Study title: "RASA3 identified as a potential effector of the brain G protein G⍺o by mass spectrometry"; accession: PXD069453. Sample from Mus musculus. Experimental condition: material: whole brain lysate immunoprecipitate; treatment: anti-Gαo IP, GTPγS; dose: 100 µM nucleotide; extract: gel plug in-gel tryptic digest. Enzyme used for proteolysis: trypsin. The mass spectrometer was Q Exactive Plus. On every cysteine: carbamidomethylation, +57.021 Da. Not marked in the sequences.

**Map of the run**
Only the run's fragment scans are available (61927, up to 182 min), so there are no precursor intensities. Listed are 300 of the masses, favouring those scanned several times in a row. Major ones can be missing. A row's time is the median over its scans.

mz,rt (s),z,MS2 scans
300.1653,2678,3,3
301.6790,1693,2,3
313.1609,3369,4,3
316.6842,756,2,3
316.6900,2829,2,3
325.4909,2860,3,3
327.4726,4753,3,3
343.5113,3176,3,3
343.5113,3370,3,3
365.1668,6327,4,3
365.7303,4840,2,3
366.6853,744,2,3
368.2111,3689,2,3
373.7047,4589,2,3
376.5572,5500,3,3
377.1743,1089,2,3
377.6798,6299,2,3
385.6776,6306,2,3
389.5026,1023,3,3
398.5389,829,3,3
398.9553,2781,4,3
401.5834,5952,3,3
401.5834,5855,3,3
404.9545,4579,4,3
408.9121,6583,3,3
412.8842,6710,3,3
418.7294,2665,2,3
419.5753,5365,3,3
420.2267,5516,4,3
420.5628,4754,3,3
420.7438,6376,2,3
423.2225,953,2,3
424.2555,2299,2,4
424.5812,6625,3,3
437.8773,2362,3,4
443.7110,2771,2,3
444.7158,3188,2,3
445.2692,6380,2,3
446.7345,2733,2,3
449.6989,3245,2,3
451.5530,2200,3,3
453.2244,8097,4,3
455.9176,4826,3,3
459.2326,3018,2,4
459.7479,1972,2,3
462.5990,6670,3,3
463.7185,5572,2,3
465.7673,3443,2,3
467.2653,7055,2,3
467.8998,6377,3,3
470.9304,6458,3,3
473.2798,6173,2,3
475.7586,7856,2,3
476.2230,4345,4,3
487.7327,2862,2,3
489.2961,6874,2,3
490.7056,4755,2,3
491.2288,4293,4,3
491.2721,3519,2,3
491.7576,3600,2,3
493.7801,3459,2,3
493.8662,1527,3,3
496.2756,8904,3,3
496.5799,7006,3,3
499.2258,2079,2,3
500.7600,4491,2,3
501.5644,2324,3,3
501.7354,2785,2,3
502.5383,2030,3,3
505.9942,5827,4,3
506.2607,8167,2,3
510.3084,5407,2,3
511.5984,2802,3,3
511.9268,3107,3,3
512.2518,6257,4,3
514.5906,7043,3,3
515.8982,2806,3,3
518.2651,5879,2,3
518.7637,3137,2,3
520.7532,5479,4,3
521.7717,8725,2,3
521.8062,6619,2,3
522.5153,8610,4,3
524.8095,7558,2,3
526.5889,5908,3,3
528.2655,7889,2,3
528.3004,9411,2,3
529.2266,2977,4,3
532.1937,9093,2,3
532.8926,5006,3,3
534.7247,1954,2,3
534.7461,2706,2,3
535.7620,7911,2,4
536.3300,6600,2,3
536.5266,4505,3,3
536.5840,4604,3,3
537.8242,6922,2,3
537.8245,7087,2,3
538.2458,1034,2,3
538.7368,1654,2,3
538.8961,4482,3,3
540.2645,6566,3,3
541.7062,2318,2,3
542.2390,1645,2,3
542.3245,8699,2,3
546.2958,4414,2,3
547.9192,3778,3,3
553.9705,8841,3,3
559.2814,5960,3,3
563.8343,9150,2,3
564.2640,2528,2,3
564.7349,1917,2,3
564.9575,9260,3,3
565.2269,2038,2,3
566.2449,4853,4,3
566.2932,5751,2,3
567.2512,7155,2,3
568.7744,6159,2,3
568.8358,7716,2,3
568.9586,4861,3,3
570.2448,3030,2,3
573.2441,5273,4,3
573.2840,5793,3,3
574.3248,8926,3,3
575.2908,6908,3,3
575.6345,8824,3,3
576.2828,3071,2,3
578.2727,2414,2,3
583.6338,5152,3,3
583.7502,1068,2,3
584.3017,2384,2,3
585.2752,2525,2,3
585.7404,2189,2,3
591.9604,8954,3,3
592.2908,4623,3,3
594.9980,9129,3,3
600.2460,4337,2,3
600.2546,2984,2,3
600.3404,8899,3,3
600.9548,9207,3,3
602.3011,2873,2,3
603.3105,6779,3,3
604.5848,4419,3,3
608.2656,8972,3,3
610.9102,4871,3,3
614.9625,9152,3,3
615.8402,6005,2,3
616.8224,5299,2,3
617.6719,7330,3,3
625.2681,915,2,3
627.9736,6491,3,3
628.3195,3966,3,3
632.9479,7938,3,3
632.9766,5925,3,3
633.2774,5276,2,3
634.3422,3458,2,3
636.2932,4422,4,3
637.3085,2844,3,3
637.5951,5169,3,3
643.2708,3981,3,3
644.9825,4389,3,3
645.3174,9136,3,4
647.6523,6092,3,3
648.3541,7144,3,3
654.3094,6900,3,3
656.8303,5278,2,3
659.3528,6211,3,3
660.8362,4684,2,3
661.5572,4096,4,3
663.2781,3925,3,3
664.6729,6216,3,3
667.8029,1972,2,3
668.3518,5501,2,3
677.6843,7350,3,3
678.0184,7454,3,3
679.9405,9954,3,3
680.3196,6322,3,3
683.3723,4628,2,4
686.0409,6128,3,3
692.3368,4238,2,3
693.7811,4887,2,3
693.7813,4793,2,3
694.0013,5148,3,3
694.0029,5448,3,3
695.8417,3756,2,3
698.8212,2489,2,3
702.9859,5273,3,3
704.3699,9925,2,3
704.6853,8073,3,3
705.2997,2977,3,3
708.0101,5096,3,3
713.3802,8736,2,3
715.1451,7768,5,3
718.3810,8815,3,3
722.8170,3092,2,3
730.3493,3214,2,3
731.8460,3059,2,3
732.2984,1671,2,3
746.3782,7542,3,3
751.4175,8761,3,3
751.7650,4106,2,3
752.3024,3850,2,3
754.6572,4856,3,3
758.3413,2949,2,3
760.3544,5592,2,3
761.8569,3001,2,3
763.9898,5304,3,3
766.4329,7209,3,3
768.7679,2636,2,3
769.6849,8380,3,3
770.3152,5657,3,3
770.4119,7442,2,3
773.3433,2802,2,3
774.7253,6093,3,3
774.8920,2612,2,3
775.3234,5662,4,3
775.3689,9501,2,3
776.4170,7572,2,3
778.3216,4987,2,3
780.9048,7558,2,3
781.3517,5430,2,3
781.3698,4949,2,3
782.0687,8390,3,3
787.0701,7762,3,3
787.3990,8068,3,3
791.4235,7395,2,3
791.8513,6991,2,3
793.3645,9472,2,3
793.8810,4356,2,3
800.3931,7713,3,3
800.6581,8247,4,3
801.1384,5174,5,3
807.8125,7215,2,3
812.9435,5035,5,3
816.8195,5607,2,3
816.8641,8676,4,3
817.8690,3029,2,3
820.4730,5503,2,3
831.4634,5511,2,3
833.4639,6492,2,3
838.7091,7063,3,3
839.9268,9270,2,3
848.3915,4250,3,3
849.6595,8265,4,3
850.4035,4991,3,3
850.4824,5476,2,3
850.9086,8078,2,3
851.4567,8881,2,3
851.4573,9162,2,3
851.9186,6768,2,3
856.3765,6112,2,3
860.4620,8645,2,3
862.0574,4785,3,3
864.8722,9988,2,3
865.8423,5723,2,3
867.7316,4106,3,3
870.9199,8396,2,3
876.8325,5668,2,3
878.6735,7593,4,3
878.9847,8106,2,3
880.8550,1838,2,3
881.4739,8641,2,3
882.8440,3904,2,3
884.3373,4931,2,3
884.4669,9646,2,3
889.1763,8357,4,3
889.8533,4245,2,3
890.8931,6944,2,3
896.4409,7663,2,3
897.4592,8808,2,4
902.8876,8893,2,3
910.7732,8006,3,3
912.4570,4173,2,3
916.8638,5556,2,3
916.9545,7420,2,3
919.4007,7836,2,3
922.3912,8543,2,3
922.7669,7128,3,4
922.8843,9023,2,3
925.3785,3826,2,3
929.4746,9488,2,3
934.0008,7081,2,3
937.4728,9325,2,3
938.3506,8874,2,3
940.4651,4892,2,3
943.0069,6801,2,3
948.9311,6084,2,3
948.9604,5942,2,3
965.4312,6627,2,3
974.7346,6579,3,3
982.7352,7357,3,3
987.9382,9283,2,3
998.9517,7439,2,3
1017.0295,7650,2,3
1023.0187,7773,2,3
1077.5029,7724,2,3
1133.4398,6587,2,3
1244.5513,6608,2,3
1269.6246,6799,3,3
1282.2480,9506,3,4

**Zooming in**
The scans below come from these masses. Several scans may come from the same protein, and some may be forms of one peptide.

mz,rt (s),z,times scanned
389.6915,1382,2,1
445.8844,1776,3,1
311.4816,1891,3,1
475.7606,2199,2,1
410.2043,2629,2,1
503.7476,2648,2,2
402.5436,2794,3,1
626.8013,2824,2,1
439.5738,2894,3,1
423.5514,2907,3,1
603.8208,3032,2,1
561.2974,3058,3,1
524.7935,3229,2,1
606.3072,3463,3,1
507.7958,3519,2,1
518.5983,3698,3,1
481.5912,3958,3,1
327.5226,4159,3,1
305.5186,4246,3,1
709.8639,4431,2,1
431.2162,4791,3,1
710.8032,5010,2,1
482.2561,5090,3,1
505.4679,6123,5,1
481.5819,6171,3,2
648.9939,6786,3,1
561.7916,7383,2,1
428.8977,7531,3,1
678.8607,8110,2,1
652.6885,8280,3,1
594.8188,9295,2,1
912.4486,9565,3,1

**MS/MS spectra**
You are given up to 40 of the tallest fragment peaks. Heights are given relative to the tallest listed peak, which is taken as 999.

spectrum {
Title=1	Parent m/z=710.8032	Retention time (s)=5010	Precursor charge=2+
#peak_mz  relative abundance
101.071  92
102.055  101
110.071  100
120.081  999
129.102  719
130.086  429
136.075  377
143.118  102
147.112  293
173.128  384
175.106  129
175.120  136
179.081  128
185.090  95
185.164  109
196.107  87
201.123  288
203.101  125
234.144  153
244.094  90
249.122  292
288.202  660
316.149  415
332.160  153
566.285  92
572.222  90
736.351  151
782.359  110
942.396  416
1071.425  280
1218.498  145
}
Assignments: 175.120 is y1, 288.202 is y2, 566.285 is y4, 782.359 is y6, 942.396 is y7, 1071.425 is y8, 1218.498 is y9, 203.101 is b2, 185.090 is b2-H2O, 332.160 is b3-H2O, 175.106 is a2, 249.122 is TF internal, 102.055 is imm(E), 120.081 is imm(F), 136.075 is imm(Y)
Candidates, best first:
* TTFECTDYDLR - 0.99
Protein: Transcription termination factor 2, mitochondrial (Mterf2, Q8BKY8)

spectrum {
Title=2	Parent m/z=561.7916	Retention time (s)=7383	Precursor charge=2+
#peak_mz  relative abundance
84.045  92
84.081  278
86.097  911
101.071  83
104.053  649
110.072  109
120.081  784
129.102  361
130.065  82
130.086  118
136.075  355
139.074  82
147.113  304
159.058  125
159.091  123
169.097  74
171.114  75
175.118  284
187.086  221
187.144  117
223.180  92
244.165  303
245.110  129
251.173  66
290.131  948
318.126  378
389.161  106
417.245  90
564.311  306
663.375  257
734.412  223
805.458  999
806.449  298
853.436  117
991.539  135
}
Assignments: 147.113 is y1, 417.245 is y5, 564.311 is y6, 663.375 is y7, 734.412 is y8, 805.458 is y9, 991.539 is y10, 318.126 is b2, 389.161 is b3, 129.102 is y1-H2O, 130.086 is y1-NH3, 290.131 is a2, 84.081 is imm(K-NH3), 104.053 is imm(M), 120.081 is imm(F), 159.091 is imm(W)
Candidates, best first:
* MWAAVFGGGVK - 0.99
Protein: DmX-like protein 2 (Dmxl2, Q8BPN8)

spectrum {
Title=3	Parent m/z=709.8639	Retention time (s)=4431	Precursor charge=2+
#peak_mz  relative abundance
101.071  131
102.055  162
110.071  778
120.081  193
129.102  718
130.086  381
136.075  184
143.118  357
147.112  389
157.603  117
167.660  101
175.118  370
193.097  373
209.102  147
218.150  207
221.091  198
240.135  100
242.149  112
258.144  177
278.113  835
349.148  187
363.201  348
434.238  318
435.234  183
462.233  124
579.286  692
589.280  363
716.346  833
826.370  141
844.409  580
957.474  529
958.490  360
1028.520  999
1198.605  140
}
Assignments: 175.118 is y1, 435.234 is y3, 579.286 is y5, 716.346 is y6, 844.409 is y7, 1028.520 is y9, 221.091 is b2, 278.113 is b3, 462.233 is b5, 193.097 is a2, 434.238 is a5, 242.149 is LQ internal, 101.071 is imm(Q), 110.071 is imm(H), 136.075 is imm(Y)
Candidates, best first:
* GYGIALQHGSPYR - 0.99
Protein: Glutamate receptor ionotropic, delta-2 (Grid2, Q61625) (or a close relative)

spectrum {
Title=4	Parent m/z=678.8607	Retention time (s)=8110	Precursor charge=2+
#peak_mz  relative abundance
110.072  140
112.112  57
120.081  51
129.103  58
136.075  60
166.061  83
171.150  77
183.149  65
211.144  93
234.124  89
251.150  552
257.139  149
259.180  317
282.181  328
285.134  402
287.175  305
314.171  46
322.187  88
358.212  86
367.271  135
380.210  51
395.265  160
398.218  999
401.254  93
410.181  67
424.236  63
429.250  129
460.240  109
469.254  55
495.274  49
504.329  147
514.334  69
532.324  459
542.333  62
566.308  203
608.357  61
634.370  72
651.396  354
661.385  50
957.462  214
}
Assignments: 460.240 is y4, 957.462 is y9, 287.175 is b2, 129.103 is y1-H2O, 259.180 is a2, 120.081 is imm(F)
Candidates, best first:
* [Delta:H(2)C(2)]-FLIPNASQPESK - 0.35
Protein: 14-3-3 protein zeta/delta (Ywhaz, P63101), if the peptide is right

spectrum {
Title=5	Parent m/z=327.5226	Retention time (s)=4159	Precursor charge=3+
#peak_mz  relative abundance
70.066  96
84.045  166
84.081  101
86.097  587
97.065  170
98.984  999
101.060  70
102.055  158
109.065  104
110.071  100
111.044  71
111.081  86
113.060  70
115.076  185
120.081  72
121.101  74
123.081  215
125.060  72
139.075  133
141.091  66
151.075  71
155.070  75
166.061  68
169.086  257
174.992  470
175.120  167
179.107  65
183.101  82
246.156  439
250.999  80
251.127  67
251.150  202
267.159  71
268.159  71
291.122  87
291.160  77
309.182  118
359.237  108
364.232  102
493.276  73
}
Assignments: 175.120 is y1, 246.156 is y2, 359.237 is y3, 251.150 is b2, 364.232 is b3, 493.276 is b4, 84.045 is imm(E-H2O), 86.097 is imm(L/I), 102.055 is imm(E), 110.071 is imm(H)
Candidates, best first:
* IHLEELAR - 0.99
Protein: Xaa-Pro dipeptidase (Pepd, Q11136)

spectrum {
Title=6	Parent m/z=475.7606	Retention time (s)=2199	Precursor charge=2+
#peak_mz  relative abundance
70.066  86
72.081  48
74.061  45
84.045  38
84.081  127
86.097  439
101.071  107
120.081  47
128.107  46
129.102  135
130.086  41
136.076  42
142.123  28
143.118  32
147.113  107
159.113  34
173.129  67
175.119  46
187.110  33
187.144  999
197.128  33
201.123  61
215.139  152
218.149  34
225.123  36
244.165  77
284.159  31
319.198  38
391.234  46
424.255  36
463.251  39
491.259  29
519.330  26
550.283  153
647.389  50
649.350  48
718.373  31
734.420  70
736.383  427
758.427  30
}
Assignments: 147.113 is y1, 218.149 is y2, 319.198 is y3, 463.251 is y5, 550.283 is y6, 649.350 is y7, 736.383 is y8, 215.139 is b2, 129.102 is y1-H2O, 130.086 is y1-NH3, 201.123 is y2-NH3, 718.373 is y8-H2O, 197.128 is b2-H2O, 284.159 is b3-H2O, 74.061 is a1, 187.144 is a2, 72.081 is imm(V), 84.081 is imm(K-NH3), 86.097 is imm(L/I)
Candidates, best first:
* TISVSGSTAK - 0.99
Protein: DmX-like protein 2 (Dmxl2, Q8BPN8)

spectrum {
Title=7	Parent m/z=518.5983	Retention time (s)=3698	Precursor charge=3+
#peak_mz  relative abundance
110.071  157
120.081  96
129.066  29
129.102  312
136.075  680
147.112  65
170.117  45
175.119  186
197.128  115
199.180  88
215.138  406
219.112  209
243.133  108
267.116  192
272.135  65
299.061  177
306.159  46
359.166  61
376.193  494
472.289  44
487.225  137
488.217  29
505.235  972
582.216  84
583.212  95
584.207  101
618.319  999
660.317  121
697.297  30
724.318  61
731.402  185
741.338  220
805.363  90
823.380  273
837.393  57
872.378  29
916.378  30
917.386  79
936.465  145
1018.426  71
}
Assignments: 175.119 is y1, 376.193 is y3, 505.235 is y4, 618.319 is y5, 731.402 is y6, 660.317 is b6, 823.380 is b7, 936.465 is b8, 272.135 is y2-NH3, 359.166 is y3-NH3, 487.225 is y4-H2O, 215.138 is LE-CO internal, 243.133 is LE internal, 136.075 is imm(Y)
Candidates, best first:
* VKEESSYLLESNR - 0.98
Protein: Protein RUFY3 (Rufy3, Q9D394)

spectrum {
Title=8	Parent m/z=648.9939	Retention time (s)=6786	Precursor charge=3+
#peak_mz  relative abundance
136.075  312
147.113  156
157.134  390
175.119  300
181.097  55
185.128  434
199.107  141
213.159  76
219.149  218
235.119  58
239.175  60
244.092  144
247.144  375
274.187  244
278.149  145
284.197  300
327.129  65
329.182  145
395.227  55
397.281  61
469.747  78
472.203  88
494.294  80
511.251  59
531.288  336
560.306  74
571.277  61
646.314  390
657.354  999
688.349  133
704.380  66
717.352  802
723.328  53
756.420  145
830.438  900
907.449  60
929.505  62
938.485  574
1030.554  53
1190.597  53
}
Assignments: 175.119 is y1, 274.187 is y2, 531.288 is y4, 646.314 is y5, 717.352 is y6, 830.438 is y7, 929.505 is y8, 1030.554 is y9, 185.128 is b2, 284.197 is b3, 397.281 is b4, 494.294 is b5-H2O, 157.134 is a2, 213.159 is LV internal, 244.092 is DQ internal, 472.203 is LDQD internal
Candidates, best first:
* ALVLDQDCTVLADQEVR - 0.99
Protein: Regulator of G-protein signaling 14 (Rgs14, P97492)

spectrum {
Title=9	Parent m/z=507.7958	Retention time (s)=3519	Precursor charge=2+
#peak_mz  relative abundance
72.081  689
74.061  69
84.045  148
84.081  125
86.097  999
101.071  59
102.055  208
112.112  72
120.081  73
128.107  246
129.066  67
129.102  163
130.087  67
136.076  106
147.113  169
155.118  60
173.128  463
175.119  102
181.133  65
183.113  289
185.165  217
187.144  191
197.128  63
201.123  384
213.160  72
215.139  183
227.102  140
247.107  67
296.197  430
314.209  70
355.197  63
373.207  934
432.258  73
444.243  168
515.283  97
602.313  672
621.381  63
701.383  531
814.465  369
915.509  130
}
Assignments: 147.113 is y1, 373.207 is y3, 444.243 is y4, 515.283 is y5, 602.313 is y6, 701.383 is y7, 814.465 is y8, 915.509 is y9, 201.123 is b2, 314.209 is b3, 129.102 is y1-H2O, 130.087 is y1-NH3, 355.197 is y3-H2O, 183.113 is b2-H2O, 296.197 is b3-H2O, 173.128 is a2, 185.165 is LV-CO internal, 187.144 is TL-CO internal, 197.128 is TL-H2O internal, 213.160 is LV internal, 215.139 is TL internal, 227.102 is PE internal, 72.081 is imm(V), 74.061 is imm(T), 84.045 is imm(E-H2O), 84.081 is imm(K-NH3), 86.097 is imm(L/I), 102.055 is imm(E)
Candidates, best first:
* VTLVSAAPEK - 0.99
Protein: Acyl-coenzyme A thioesterase 13 (Acot13, Q9CQR4)

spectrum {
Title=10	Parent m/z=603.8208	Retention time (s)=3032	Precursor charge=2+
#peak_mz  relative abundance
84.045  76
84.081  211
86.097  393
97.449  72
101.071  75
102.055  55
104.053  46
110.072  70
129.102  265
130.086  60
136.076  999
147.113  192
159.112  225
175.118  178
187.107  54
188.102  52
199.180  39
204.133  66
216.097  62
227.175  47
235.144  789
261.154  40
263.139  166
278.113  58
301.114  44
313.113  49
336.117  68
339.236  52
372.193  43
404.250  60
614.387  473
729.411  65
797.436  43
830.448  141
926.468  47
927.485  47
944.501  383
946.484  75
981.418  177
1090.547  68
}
Assignments: 147.113 is y1, 404.250 is y3, 614.387 is y5, 729.411 is y6, 944.501 is y8, 263.139 is b2, 129.102 is y1-H2O, 130.086 is y1-NH3, 927.485 is y8-NH3, 1090.547 is y9-NH3, 235.144 is a2, 188.102 is NT-CO internal, 216.097 is NT internal, 278.113 is YN internal, 339.236 is PLK internal, 84.045 is imm(E-H2O), 84.081 is imm(K-NH3), 86.097 is imm(L/I), 102.055 is imm(E), 136.076 is imm(Y)
Candidates, best first:
* VYNTDPLKEK - 0.99
Protein: WD repeat domain phosphoinositide-interacting protein 3 (Wdr45b, Q9CR39)

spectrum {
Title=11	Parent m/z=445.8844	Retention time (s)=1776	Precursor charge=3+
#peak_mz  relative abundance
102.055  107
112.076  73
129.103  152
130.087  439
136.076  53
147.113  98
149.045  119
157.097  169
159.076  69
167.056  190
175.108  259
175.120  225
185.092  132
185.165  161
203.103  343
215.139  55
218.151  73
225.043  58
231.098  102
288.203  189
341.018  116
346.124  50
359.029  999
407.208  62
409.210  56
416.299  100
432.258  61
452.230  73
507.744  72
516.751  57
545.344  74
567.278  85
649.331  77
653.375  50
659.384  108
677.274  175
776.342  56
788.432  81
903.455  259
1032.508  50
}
Assignments: 175.120 is y1, 288.203 is y2, 416.299 is y3, 545.344 is y4, 659.384 is y5, 788.432 is y6, 903.455 is y7, 452.230 is y7²⁺, 1032.508 is y8, 516.751 is y8²⁺, 567.278 is y9²⁺, 203.103 is b2, 677.274 is b6, 507.744 is y8-H2O²⁺, 185.092 is b2-H2O, 175.108 is a2, 346.124 is TED internal, 102.055 is imm(E)
Candidates, best first:
* TTTEDENEKLR - 0.99
Protein: Microtubule cross-linking factor 3 (Mtcl3, Q6NZL0)

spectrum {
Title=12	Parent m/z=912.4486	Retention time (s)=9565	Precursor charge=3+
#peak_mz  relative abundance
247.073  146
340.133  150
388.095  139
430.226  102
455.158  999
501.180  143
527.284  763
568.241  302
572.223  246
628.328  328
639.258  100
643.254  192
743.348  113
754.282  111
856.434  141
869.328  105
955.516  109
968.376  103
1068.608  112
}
Assignments: 430.226 is y4, 527.284 is y5, 628.328 is y6, 743.348 is y7, 856.434 is y8, 955.516 is y9, 1068.608 is y10, 340.133 is b3, 455.158 is b4, 568.241 is b5, 247.073 is MD internal
Candidates, best first:
* [Gln->pyro-Glu]-QPMDLENPVSSVASQTLVLDTPPDAK - 0.90
Protein: Regulator of G-protein signaling 14 (Rgs14, P97492)

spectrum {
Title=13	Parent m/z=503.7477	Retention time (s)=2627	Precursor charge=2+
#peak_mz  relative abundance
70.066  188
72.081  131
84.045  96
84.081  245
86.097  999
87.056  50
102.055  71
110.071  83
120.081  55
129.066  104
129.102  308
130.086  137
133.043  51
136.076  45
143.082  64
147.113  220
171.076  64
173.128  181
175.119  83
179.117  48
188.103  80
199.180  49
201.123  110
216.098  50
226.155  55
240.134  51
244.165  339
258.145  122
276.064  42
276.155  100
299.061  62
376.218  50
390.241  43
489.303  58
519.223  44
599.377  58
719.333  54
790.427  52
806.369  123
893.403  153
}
Assignments: 147.113 is y1, 244.165 is y2, 519.223 is y4, 719.333 is y6, 806.369 is y7, 893.403 is y8, 201.123 is b2, 129.102 is y1-H2O, 130.086 is y1-NH3, 226.155 is y2-H2O, 173.128 is a2, 276.064 is CD internal, 70.066 is imm(P), 84.081 is imm(K-NH3), 86.097 is imm(L/I), 133.043 is imm(C(cam))
Candidates, best first:
* ISSSLCDPK - 0.99
Protein: Glutamate receptor ionotropic, delta-2 (Grid2, Q61625)

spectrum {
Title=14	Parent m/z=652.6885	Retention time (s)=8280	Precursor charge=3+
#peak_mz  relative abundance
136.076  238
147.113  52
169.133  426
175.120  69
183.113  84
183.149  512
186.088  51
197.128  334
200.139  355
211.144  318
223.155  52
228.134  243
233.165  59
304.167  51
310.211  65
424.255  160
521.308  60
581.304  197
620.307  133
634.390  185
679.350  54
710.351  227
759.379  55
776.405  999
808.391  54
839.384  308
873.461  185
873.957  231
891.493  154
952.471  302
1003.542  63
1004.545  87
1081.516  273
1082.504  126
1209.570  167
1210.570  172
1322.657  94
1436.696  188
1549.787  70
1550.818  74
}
Assignments: 147.113 is y1, 581.304 is y4, 710.351 is y5, 839.384 is y6, 952.471 is y7, 1081.516 is y8, 1209.570 is y9, 1322.657 is y10, 1436.696 is y11, 1549.787 is y12, 873.461 is y14²⁺, 211.144 is b2, 634.390 is b6, 183.149 is a2, 169.133 is PV-CO internal, 197.128 is PV internal, 200.139 is LN-CO internal, 228.134 is LN internal, 310.211 is PVL internal, 424.255 is PVLN internal, 521.308 is PPVLN internal, 136.076 is imm(Y), 873.957 is y14²⁺+i, 1210.570 is y9+i
Candidates, best first:
* LPPVLNLQELEEYRDK - 0.99
Protein: Syndetin (Vps50, Q8CI71)

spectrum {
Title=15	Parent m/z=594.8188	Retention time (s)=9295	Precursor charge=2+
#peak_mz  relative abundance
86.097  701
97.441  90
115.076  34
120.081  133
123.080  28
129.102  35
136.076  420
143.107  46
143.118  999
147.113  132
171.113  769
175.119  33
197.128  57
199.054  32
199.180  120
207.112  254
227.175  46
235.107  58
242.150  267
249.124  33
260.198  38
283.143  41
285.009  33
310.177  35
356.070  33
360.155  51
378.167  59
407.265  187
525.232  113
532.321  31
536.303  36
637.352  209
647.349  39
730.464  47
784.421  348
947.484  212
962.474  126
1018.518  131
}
Assignments: 147.113 is y1, 260.198 is y2, 407.265 is y3, 536.303 is y4, 637.352 is y5, 784.421 is y6, 947.484 is y7, 1018.518 is y8, 171.113 is b2, 242.150 is b3, 129.102 is y1-H2O, 310.177 is y5-H2O²⁺, 143.118 is a2, 207.112 is AY-CO internal, 235.107 is AY internal, 249.124 is FT internal, 360.155 is FTE-H2O internal, 378.167 is FTE internal, 525.232 is FTEF internal, 86.097 is imm(L/I), 120.081 is imm(F), 136.076 is imm(Y)
Candidates, best first:
* GLAYFTEFLK - 0.99
Protein: Regulator of G-protein signaling 14 (Rgs14, P97492)

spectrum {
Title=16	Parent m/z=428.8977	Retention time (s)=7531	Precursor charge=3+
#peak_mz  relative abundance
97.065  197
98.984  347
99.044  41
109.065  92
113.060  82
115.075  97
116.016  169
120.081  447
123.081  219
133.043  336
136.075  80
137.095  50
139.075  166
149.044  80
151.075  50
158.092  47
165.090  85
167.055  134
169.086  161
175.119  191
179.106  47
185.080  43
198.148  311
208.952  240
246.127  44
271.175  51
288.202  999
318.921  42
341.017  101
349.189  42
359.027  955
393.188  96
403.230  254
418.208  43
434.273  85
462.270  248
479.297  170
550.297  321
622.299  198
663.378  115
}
Assignments: 175.119 is y1, 288.202 is y2, 403.230 is y3, 550.297 is y4, 663.378 is y5, 349.189 is b3, 462.270 is b4, 622.299 is b5, 158.092 is y1-NH3, 271.175 is y2-NH3, 434.273 is a4, 120.081 is imm(F), 133.043 is imm(C(cam)), 136.075 is imm(Y)
Candidates, best first:
* KGYICIFDIR - 0.99
Protein: DmX-like protein 2 (Dmxl2, Q8BPN8)

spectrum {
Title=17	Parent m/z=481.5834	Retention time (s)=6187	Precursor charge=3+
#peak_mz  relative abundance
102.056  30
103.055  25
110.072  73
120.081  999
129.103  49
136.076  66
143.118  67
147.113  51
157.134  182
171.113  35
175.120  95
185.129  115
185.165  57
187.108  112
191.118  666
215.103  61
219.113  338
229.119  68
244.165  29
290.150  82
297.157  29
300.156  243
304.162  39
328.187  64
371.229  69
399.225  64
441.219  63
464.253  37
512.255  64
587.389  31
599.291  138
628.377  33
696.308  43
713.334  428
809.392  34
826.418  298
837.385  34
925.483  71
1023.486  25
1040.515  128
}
Assignments: 175.120 is y1, 304.162 is y2, 441.219 is y3, 512.255 is y4, 599.291 is y5, 713.334 is y6, 826.418 is y7, 925.483 is y8, 1040.515 is y9, 219.113 is b2, 290.150 is b3, 696.308 is y6-NH3, 809.392 is y7-NH3, 1023.486 is y9-NH3, 191.118 is a2, 157.134 is AL-CO internal, 185.129 is AL internal, 187.108 is DV-CO internal, 215.103 is DV internal, 229.119 is LD internal, 300.156 is ALD internal, 328.187 is LDV internal, 399.225 is ALDV internal, 102.056 is imm(E), 110.072 is imm(H), 120.081 is imm(F)
Candidates, best first:
* AFALDVINSAHER - 0.99
Protein: Inorganic pyrophosphatase 2, mitochondrial (Ppa2, Q91VM9)

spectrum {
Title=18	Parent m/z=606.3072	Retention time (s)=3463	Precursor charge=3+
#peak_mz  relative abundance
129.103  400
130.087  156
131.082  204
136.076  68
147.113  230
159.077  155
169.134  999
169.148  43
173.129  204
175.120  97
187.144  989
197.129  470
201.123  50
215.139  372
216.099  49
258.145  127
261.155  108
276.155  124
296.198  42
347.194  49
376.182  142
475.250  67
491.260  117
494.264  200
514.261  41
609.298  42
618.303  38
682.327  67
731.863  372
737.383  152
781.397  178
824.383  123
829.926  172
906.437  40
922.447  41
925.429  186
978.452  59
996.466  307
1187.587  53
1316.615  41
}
Assignments: 147.113 is y1, 276.155 is y2, 347.194 is y3, 494.264 is y4, 609.298 is y5, 737.383 is y6, 682.327 is y11²⁺, 731.863 is y12²⁺, 781.397 is y13²⁺, 829.926 is y14²⁺, 159.077 is b2, 129.103 is y1-H2O, 130.087 is y1-NH3, 258.145 is y2-H2O, 131.082 is a2, 296.198 is PVV internal, 514.261 is VEER internal
Candidates, best first:
* ASPVVEERPDKDFAEK - 0.99
Protein: Isoform 2 of Leucine-rich repeat flightless-interacting protein 1 (Lrrfip1, Q3UZ39-2) (or a close relative)

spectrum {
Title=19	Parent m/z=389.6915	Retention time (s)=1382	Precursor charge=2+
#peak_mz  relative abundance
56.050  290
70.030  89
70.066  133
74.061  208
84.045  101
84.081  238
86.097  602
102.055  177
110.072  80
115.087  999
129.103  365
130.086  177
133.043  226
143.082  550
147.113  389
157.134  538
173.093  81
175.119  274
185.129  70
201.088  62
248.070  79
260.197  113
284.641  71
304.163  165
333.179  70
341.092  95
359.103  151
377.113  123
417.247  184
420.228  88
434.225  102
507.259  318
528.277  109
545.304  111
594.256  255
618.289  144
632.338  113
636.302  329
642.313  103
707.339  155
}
Assignments: 147.113 is y1, 260.197 is y2, 420.228 is y3, 507.259 is y4, 636.302 is y5, 707.339 is y6, 143.082 is b2, 129.103 is y1-H2O, 130.086 is y1-NH3, 618.289 is y5-H2O, 115.087 is a2, 173.093 is AE-CO internal, 201.088 is AE internal, 248.070 is SC internal, 359.103 is ESC-H2O internal, 377.113 is ESC internal, 84.045 is imm(E-H2O), 84.081 is imm(K-NH3), 86.097 is imm(L/I), 102.055 is imm(E), 133.043 is imm(C(cam))
Candidates, best first:
* AAESCIK - 0.99
Protein: Cannabinoid receptor 1 (Cnr1, P47746)

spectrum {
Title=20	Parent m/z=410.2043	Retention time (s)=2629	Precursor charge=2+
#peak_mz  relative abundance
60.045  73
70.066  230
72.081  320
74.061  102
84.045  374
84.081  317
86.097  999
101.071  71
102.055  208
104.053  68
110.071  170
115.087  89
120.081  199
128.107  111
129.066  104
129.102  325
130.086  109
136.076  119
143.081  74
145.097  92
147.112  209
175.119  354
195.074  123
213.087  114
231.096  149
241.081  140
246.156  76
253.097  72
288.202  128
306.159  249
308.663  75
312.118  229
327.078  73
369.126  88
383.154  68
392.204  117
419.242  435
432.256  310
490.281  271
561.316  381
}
Assignments: 175.119 is y1, 306.159 is y2, 419.242 is y3, 490.281 is y4, 561.316 is y5, 241.081 is b2-H2O, 312.118 is b3-H2O, 383.154 is b4-H2O, 102.055 is a1, 231.096 is a2, 115.087 is AA-CO internal, 143.081 is AA internal, 84.045 is imm(E-H2O), 86.097 is imm(L/I), 104.053 is imm(M)
Candidates, best first:
* EEAALMR - 0.99
Protein: Microtubule cross-linking factor 3 (Mtcl3, Q6NZL0)

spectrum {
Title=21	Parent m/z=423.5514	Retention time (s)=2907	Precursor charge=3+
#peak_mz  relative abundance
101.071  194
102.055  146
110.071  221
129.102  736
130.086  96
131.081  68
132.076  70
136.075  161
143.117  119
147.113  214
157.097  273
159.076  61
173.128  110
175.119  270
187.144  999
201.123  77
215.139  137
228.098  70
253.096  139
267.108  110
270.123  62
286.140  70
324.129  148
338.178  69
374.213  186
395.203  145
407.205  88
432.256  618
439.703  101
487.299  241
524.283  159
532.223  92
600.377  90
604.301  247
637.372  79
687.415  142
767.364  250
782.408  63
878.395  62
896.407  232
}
Assignments: -
Candidates, best first: unidentified

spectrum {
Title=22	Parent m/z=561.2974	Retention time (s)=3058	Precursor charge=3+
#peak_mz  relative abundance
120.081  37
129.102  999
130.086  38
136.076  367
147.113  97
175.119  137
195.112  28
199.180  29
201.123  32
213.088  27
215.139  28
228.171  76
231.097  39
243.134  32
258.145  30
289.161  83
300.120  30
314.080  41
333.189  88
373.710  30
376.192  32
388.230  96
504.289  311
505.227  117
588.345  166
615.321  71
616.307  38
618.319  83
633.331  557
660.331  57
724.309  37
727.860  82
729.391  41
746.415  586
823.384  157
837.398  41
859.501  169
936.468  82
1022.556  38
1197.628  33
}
Relative to scan 7, the neutral mass is about 128.10 Da heavier. Recurring here: scan 7's b7 and b8. Moved by the same mass: scan 7's y3 to 504.289 (y4 here), y4 to 633.331 (y5 here), y5 to 746.415 (y6 here), y6 to 859.501 (y7 here).
Assignments: 147.113 is y1, 504.289 is y4, 633.331 is y5, 746.415 is y6, 373.710 is y6²⁺, 859.501 is y7, 1022.556 is y8, 727.860 is y12²⁺, 228.171 is b2, 823.384 is b7, 936.468 is b8, 129.102 is y1-H2O, 130.086 is y1-NH3, 615.321 is y5-H2O, 616.307 is y5-NH3, 729.391 is y6-NH3, 215.139 is LE-CO internal, 243.134 is LE internal, 258.145 is KE internal, 136.076 is imm(Y)
Candidates, best first:
* VKEESSYLLESNRK - 0.99
Protein: Protein RUFY3 (Rufy3, Q9D394)

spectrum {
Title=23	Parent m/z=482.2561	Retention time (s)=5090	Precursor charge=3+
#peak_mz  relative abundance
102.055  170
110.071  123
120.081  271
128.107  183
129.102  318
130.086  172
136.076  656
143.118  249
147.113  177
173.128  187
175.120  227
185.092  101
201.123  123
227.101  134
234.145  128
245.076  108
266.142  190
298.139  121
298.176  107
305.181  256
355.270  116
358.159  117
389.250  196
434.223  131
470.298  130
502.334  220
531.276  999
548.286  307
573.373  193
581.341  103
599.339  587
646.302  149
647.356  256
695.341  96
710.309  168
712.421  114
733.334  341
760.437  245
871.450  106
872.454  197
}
Assignments: 147.113 is y1, 234.145 is y2, 305.181 is y3, 434.223 is y4, 531.276 is y5, 266.142 is y5²⁺, 646.302 is y6, 733.334 is y7, 355.270 is b3, 470.298 is b4, 599.339 is b5, 712.421 is b6, 129.102 is y1-H2O, 130.086 is y1-NH3, 173.128 is LS-CO internal, 201.123 is LS internal, 227.101 is PE internal, 245.076 is DE internal, 298.139 is PEA internal, 358.159 is LDE internal, 102.055 is imm(E)
Candidates, best first:
* KLLDELSDPEASK - 0.99
Protein: DmX-like protein 2 (Dmxl2, Q8BPN8)

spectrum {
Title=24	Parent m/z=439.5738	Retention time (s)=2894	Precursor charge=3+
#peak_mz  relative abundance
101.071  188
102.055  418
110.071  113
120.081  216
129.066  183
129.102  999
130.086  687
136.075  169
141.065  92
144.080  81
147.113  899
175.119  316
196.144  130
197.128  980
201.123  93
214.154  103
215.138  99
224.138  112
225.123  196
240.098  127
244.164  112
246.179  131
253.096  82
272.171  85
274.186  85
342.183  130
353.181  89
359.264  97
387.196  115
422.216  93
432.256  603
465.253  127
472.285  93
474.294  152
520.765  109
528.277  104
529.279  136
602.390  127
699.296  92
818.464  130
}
Assignments: 147.113 is y1, 246.179 is y2, 359.264 is y3, 474.294 is y4, 602.390 is y5, 818.464 is y7, 422.216 is b7²⁺, 129.102 is y1-H2O, 130.086 is y1-NH3, 465.253 is y8-NH3²⁺, 529.279 is y9-H2O²⁺, 224.138 is b2-H2O, 225.123 is b2-NH3, 353.181 is b3-H2O, 101.071 is a1, 214.154 is a2, 102.055 is imm(E)
Candidates, best first:
* QLEQSEKDLVK - 0.99
Protein: Protein RUFY3 (Rufy3, Q9D394)

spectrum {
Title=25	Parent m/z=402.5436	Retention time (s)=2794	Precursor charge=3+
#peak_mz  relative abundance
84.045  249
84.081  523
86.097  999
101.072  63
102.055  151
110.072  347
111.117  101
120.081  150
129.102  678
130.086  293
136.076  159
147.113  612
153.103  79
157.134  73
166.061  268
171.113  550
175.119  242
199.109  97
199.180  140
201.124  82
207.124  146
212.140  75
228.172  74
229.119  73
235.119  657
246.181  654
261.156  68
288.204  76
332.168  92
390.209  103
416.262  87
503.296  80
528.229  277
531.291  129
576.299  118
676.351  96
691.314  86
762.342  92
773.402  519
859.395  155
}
Assignments: 147.113 is y1, 246.181 is y2, 676.351 is y6, 773.402 is y7, 199.109 is b2, 129.102 is y1-H2O, 130.086 is y1-NH3, 228.172 is y2-H2O, 171.113 is a2, 528.229 is PSVED internal, 84.045 is imm(E-H2O), 84.081 is imm(K-NH3), 102.055 is imm(E), 110.072 is imm(H)
Candidates, best first:
* TPPHPSVEDVK - 0.99
Protein: DmX-like protein 2 (Dmxl2, Q8BPN8)

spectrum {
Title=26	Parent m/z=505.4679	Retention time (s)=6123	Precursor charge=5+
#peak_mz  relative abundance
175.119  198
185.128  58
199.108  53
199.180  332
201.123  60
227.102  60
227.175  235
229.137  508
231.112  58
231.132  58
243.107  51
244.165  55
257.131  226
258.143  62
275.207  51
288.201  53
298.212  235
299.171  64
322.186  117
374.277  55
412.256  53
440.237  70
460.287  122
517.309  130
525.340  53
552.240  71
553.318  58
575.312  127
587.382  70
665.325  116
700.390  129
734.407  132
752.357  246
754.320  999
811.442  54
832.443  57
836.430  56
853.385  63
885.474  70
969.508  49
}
Assignments: 275.207 is y2, 374.277 is y3, 832.443 is y7, 969.508 is y8, 227.175 is b2, 298.212 is b3, 525.340 is b5, 700.390 is y6-NH3, 199.180 is a2, 299.171 is AIN internal, 412.256 is IAIN internal
Candidates, best first:
* IIAINVNDPEAEKFHDIDDVKK - 0.90
Protein: Inorganic pyrophosphatase 2, mitochondrial (Ppa2, Q91VM9)

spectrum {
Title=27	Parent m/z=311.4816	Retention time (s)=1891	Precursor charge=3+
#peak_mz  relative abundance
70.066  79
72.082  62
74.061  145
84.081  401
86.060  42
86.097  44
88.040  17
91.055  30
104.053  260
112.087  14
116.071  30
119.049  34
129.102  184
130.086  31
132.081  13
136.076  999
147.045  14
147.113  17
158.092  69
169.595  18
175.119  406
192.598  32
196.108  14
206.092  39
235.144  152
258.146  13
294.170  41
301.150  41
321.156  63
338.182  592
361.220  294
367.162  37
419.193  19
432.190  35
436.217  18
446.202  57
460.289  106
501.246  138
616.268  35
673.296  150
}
Assignments: 175.119 is y1, 338.182 is y2, 169.595 is y2²⁺, 501.246 is y3, 616.268 is y4, 673.296 is y5, 432.190 is b4, 158.092 is y1-NH3, 321.156 is y2-NH3, 301.150 is KGD internal, 84.081 is imm(K-NH3), 88.040 is imm(D), 104.053 is imm(M), 112.087 is imm(R-NH3), 136.076 is imm(Y)
Candidates, best first:
* MKGDYYR - 0.99
Protein: 14-3-3 protein zeta/delta (Ywhaz, P63101) (or a close relative)

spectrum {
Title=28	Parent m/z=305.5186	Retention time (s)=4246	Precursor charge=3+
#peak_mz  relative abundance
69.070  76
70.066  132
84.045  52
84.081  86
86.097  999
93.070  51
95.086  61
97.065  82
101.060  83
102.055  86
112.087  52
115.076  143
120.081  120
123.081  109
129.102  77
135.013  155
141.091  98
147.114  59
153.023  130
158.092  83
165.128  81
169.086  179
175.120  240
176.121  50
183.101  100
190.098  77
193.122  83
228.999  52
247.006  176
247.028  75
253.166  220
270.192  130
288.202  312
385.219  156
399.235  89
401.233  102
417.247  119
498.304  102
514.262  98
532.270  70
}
Assignments: 175.120 is y1, 288.202 is y2, 417.247 is y3, 532.270 is y4, 401.233 is y6²⁺, 270.192 is b2, 498.304 is b4, 158.092 is y1-NH3, 399.235 is y3-H2O, 514.262 is y4-H2O, 253.166 is b2-NH3, 385.219 is RLD internal, 84.045 is imm(E-H2O), 86.097 is imm(L/I), 102.055 is imm(E), 112.087 is imm(R-NH3)
Candidates, best first:
* IRLDELR - 0.99
Protein: Syndetin (Vps50, Q8CI71)

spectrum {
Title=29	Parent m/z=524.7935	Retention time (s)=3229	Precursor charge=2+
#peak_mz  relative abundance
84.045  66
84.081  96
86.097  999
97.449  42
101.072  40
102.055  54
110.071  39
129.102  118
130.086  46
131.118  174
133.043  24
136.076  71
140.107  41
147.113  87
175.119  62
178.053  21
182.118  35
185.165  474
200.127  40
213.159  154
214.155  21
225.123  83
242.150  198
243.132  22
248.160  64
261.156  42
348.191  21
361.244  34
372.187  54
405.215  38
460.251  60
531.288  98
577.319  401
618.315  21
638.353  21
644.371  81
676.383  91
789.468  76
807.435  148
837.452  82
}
Assignments: 147.113 is y1, 261.156 is y2, 460.251 is y4, 531.288 is y5, 644.371 is y6, 807.435 is y7, 242.150 is b2, 405.215 is b3, 129.102 is y1-H2O, 130.086 is y1-NH3, 372.187 is y3-NH3, 225.123 is b2-NH3, 214.155 is a2, 348.191 is YLA internal, 84.045 is imm(Q-NH3), 84.081 is imm(K-NH3), 86.097 is imm(L/I), 101.072 is imm(Q), 136.076 is imm(Y)
Candidates, best first:
* LQYLAAQNK - 0.99
Protein: Ecotropic viral integration site 5 like (Evi5l, H3BKQ3)

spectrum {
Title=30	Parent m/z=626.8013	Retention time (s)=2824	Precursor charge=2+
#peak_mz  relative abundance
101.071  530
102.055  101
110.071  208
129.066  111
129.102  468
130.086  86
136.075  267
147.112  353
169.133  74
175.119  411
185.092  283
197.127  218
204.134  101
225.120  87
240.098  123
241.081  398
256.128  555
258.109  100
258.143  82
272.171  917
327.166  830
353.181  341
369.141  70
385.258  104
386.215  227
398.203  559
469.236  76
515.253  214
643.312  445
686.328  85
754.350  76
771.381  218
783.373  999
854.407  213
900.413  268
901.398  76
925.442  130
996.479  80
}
Assignments: 175.119 is y1, 272.171 is y2, 386.215 is y3, 515.253 is y4, 643.312 is y5, 771.381 is y6, 900.413 is y7, 225.120 is b2, 353.181 is b3, 754.350 is y6-NH3, 197.127 is a2, 101.071 is imm(Q), 102.055 is imm(E)
Candidates, best first:
* [Gln->pyro-Glu]-QLQEQQENPR - 0.99
Protein: Ecotropic viral integration site 5 like (Evi5l, H3BKQ3)

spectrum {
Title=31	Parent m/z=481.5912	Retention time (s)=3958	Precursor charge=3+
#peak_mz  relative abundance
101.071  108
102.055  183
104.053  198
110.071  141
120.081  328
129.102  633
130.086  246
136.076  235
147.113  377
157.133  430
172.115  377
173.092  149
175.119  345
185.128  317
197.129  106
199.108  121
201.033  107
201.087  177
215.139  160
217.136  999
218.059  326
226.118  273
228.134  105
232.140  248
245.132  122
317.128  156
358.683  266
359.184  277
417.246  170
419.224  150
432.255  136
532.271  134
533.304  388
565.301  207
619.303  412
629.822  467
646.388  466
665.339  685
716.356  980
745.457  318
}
Assignments: 175.119 is y1, 232.140 is y2, 565.301 is y9²⁺, 629.822 is y10²⁺, 665.339 is y11²⁺, 185.128 is b2, 157.133 is a2, 101.071 is imm(Q), 102.055 is imm(E)
Candidates, best first:
* IAELEIQREEGR - 0.90
Protein: Ecotropic viral integration site 5 like (Evi5l, H3BKQ3)

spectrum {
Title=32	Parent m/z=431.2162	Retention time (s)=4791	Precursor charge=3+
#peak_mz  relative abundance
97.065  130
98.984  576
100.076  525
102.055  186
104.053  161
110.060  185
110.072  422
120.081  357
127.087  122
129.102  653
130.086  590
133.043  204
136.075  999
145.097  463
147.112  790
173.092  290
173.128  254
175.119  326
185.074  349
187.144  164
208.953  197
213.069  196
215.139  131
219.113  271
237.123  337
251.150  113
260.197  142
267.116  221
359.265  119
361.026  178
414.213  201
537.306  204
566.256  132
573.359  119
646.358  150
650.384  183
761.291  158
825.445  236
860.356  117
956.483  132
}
Assignments: 147.112 is y1, 260.197 is y2, 359.265 is y3, 573.359 is y5, 825.445 is y7, 956.483 is y8, 173.092 is b2, 129.102 is y1-H2O, 130.086 is y1-NH3, 145.097 is a2, 104.053 is imm(M), 110.072 is imm(H), 136.075 is imm(Y)
Candidates, best first:
* ATYMDHVDVIK - 0.99
Protein: Outer kinetochore KNL1 complex subunit ZWINT (Zwint, Q9CQU5)

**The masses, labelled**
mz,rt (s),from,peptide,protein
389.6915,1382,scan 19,AAESCIK,Cnr1
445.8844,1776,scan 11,TTTEDENEKLR,Mtcl3
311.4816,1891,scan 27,MKGDYYR,Ywhaz (or a close relative)
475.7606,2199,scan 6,TISVSGSTAK,Dmxl2
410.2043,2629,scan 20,EEAALMR,Mtcl3
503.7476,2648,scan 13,ISSSLCDPK,Grid2
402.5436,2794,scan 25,TPPHPSVEDVK,Dmxl2
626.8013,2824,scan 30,[Gln->pyro-Glu]-QLQEQQENPR,Evi5l
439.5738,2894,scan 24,QLEQSEKDLVK,Rufy3
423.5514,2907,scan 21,unassigned,-
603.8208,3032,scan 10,VYNTDPLKEK,Wdr45b
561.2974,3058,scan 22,VKEESSYLLESNRK,Rufy3
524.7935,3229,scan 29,LQYLAAQNK,Evi5l
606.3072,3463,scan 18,ASPVVEERPDKDFAEK,Lrrfip1 (or a close relative)
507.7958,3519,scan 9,VTLVSAAPEK,Acot13
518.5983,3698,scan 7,VKEESSYLLESNR,Rufy3
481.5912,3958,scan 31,IAELEIQREEGR,Evi5l
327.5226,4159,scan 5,IHLEELAR,Pepd
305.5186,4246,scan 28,IRLDELR,Vps50
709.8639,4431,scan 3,GYGIALQHGSPYR,Grid2 (or a close relative)
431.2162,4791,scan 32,ATYMDHVDVIK,Zwint
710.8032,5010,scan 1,TTFECTDYDLR,Mterf2
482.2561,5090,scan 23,KLLDELSDPEASK,Dmxl2
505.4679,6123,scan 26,IIAINVNDPEAEKFHDIDDVKK,Ppa2
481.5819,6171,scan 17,AFALDVINSAHER,Ppa2
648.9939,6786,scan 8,ALVLDQDCTVLADQEVR,Rgs14
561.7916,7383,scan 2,MWAAVFGGGVK,Dmxl2
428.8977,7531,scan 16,KGYICIFDIR,Dmxl2
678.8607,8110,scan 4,[Delta:H(2)C(2)]-FLIPNASQPESK (only a guess),"Ywhaz, if the peptide is right"
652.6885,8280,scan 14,LPPVLNLQELEEYRDK,Vps50
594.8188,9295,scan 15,GLAYFTEFLK,Rgs14
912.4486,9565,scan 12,[Gln->pyro-Glu]-QPMDLENPVSSVASQTLVLDTPPDAK,Rgs14

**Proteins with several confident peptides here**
- Scans 2, 6, 16, 23 and 25: 5 peptides of DmX-like protein 2 (Dmxl2, Q8BPN8). These scans cover residues 800-812, 1397-1406, 2237-2247, 2375-2385 and 2917-2926 of its 3032 residues.
- Scans 3 and 13: 2 peptides of Glutamate receptor ionotropic, delta-2 (Grid2, Q61625). These scans cover residues 305-313 and 769-781 of its 1007 residues. 1 of the peptides could also come from a close relative.
- Scans 7, 22 and 24: 3 peptides of Protein RUFY3 (Rufy3, Q9D394). These scans cover residues 316-329 and 442-452 of its 469 residues.
- Scans 8, 12 and 15: 3 peptides of Regulator of G-protein signaling 14 (Rgs14, P97492). These scans cover residues 77-86, 354-370 and 425-450 of its 547 residues.
- Scans 11 and 20: 2 peptides of Microtubule cross-linking factor 3 (Mtcl3, Q6NZL0). These scans cover residues 461-471 and 532-538 of its 945 residues.
- Scans 14 and 28: 2 peptides of Syndetin (Vps50, Q8CI71). These scans cover residues 77-92 and 455-461 of its 964 residues.
- Scans 17 and 26: 2 peptides of Inorganic pyrophosphatase 2, mitochondrial (Ppa2, Q91VM9). These scans cover residues 199-220 and 257-269 of its 330 residues.
- Scans 29, 30 and 31: 3 peptides of Ecotropic viral integration site 5 like (Evi5l, H3BKQ3). These scans cover residues 453-462, 622-630 and 675-686 of its 808 residues.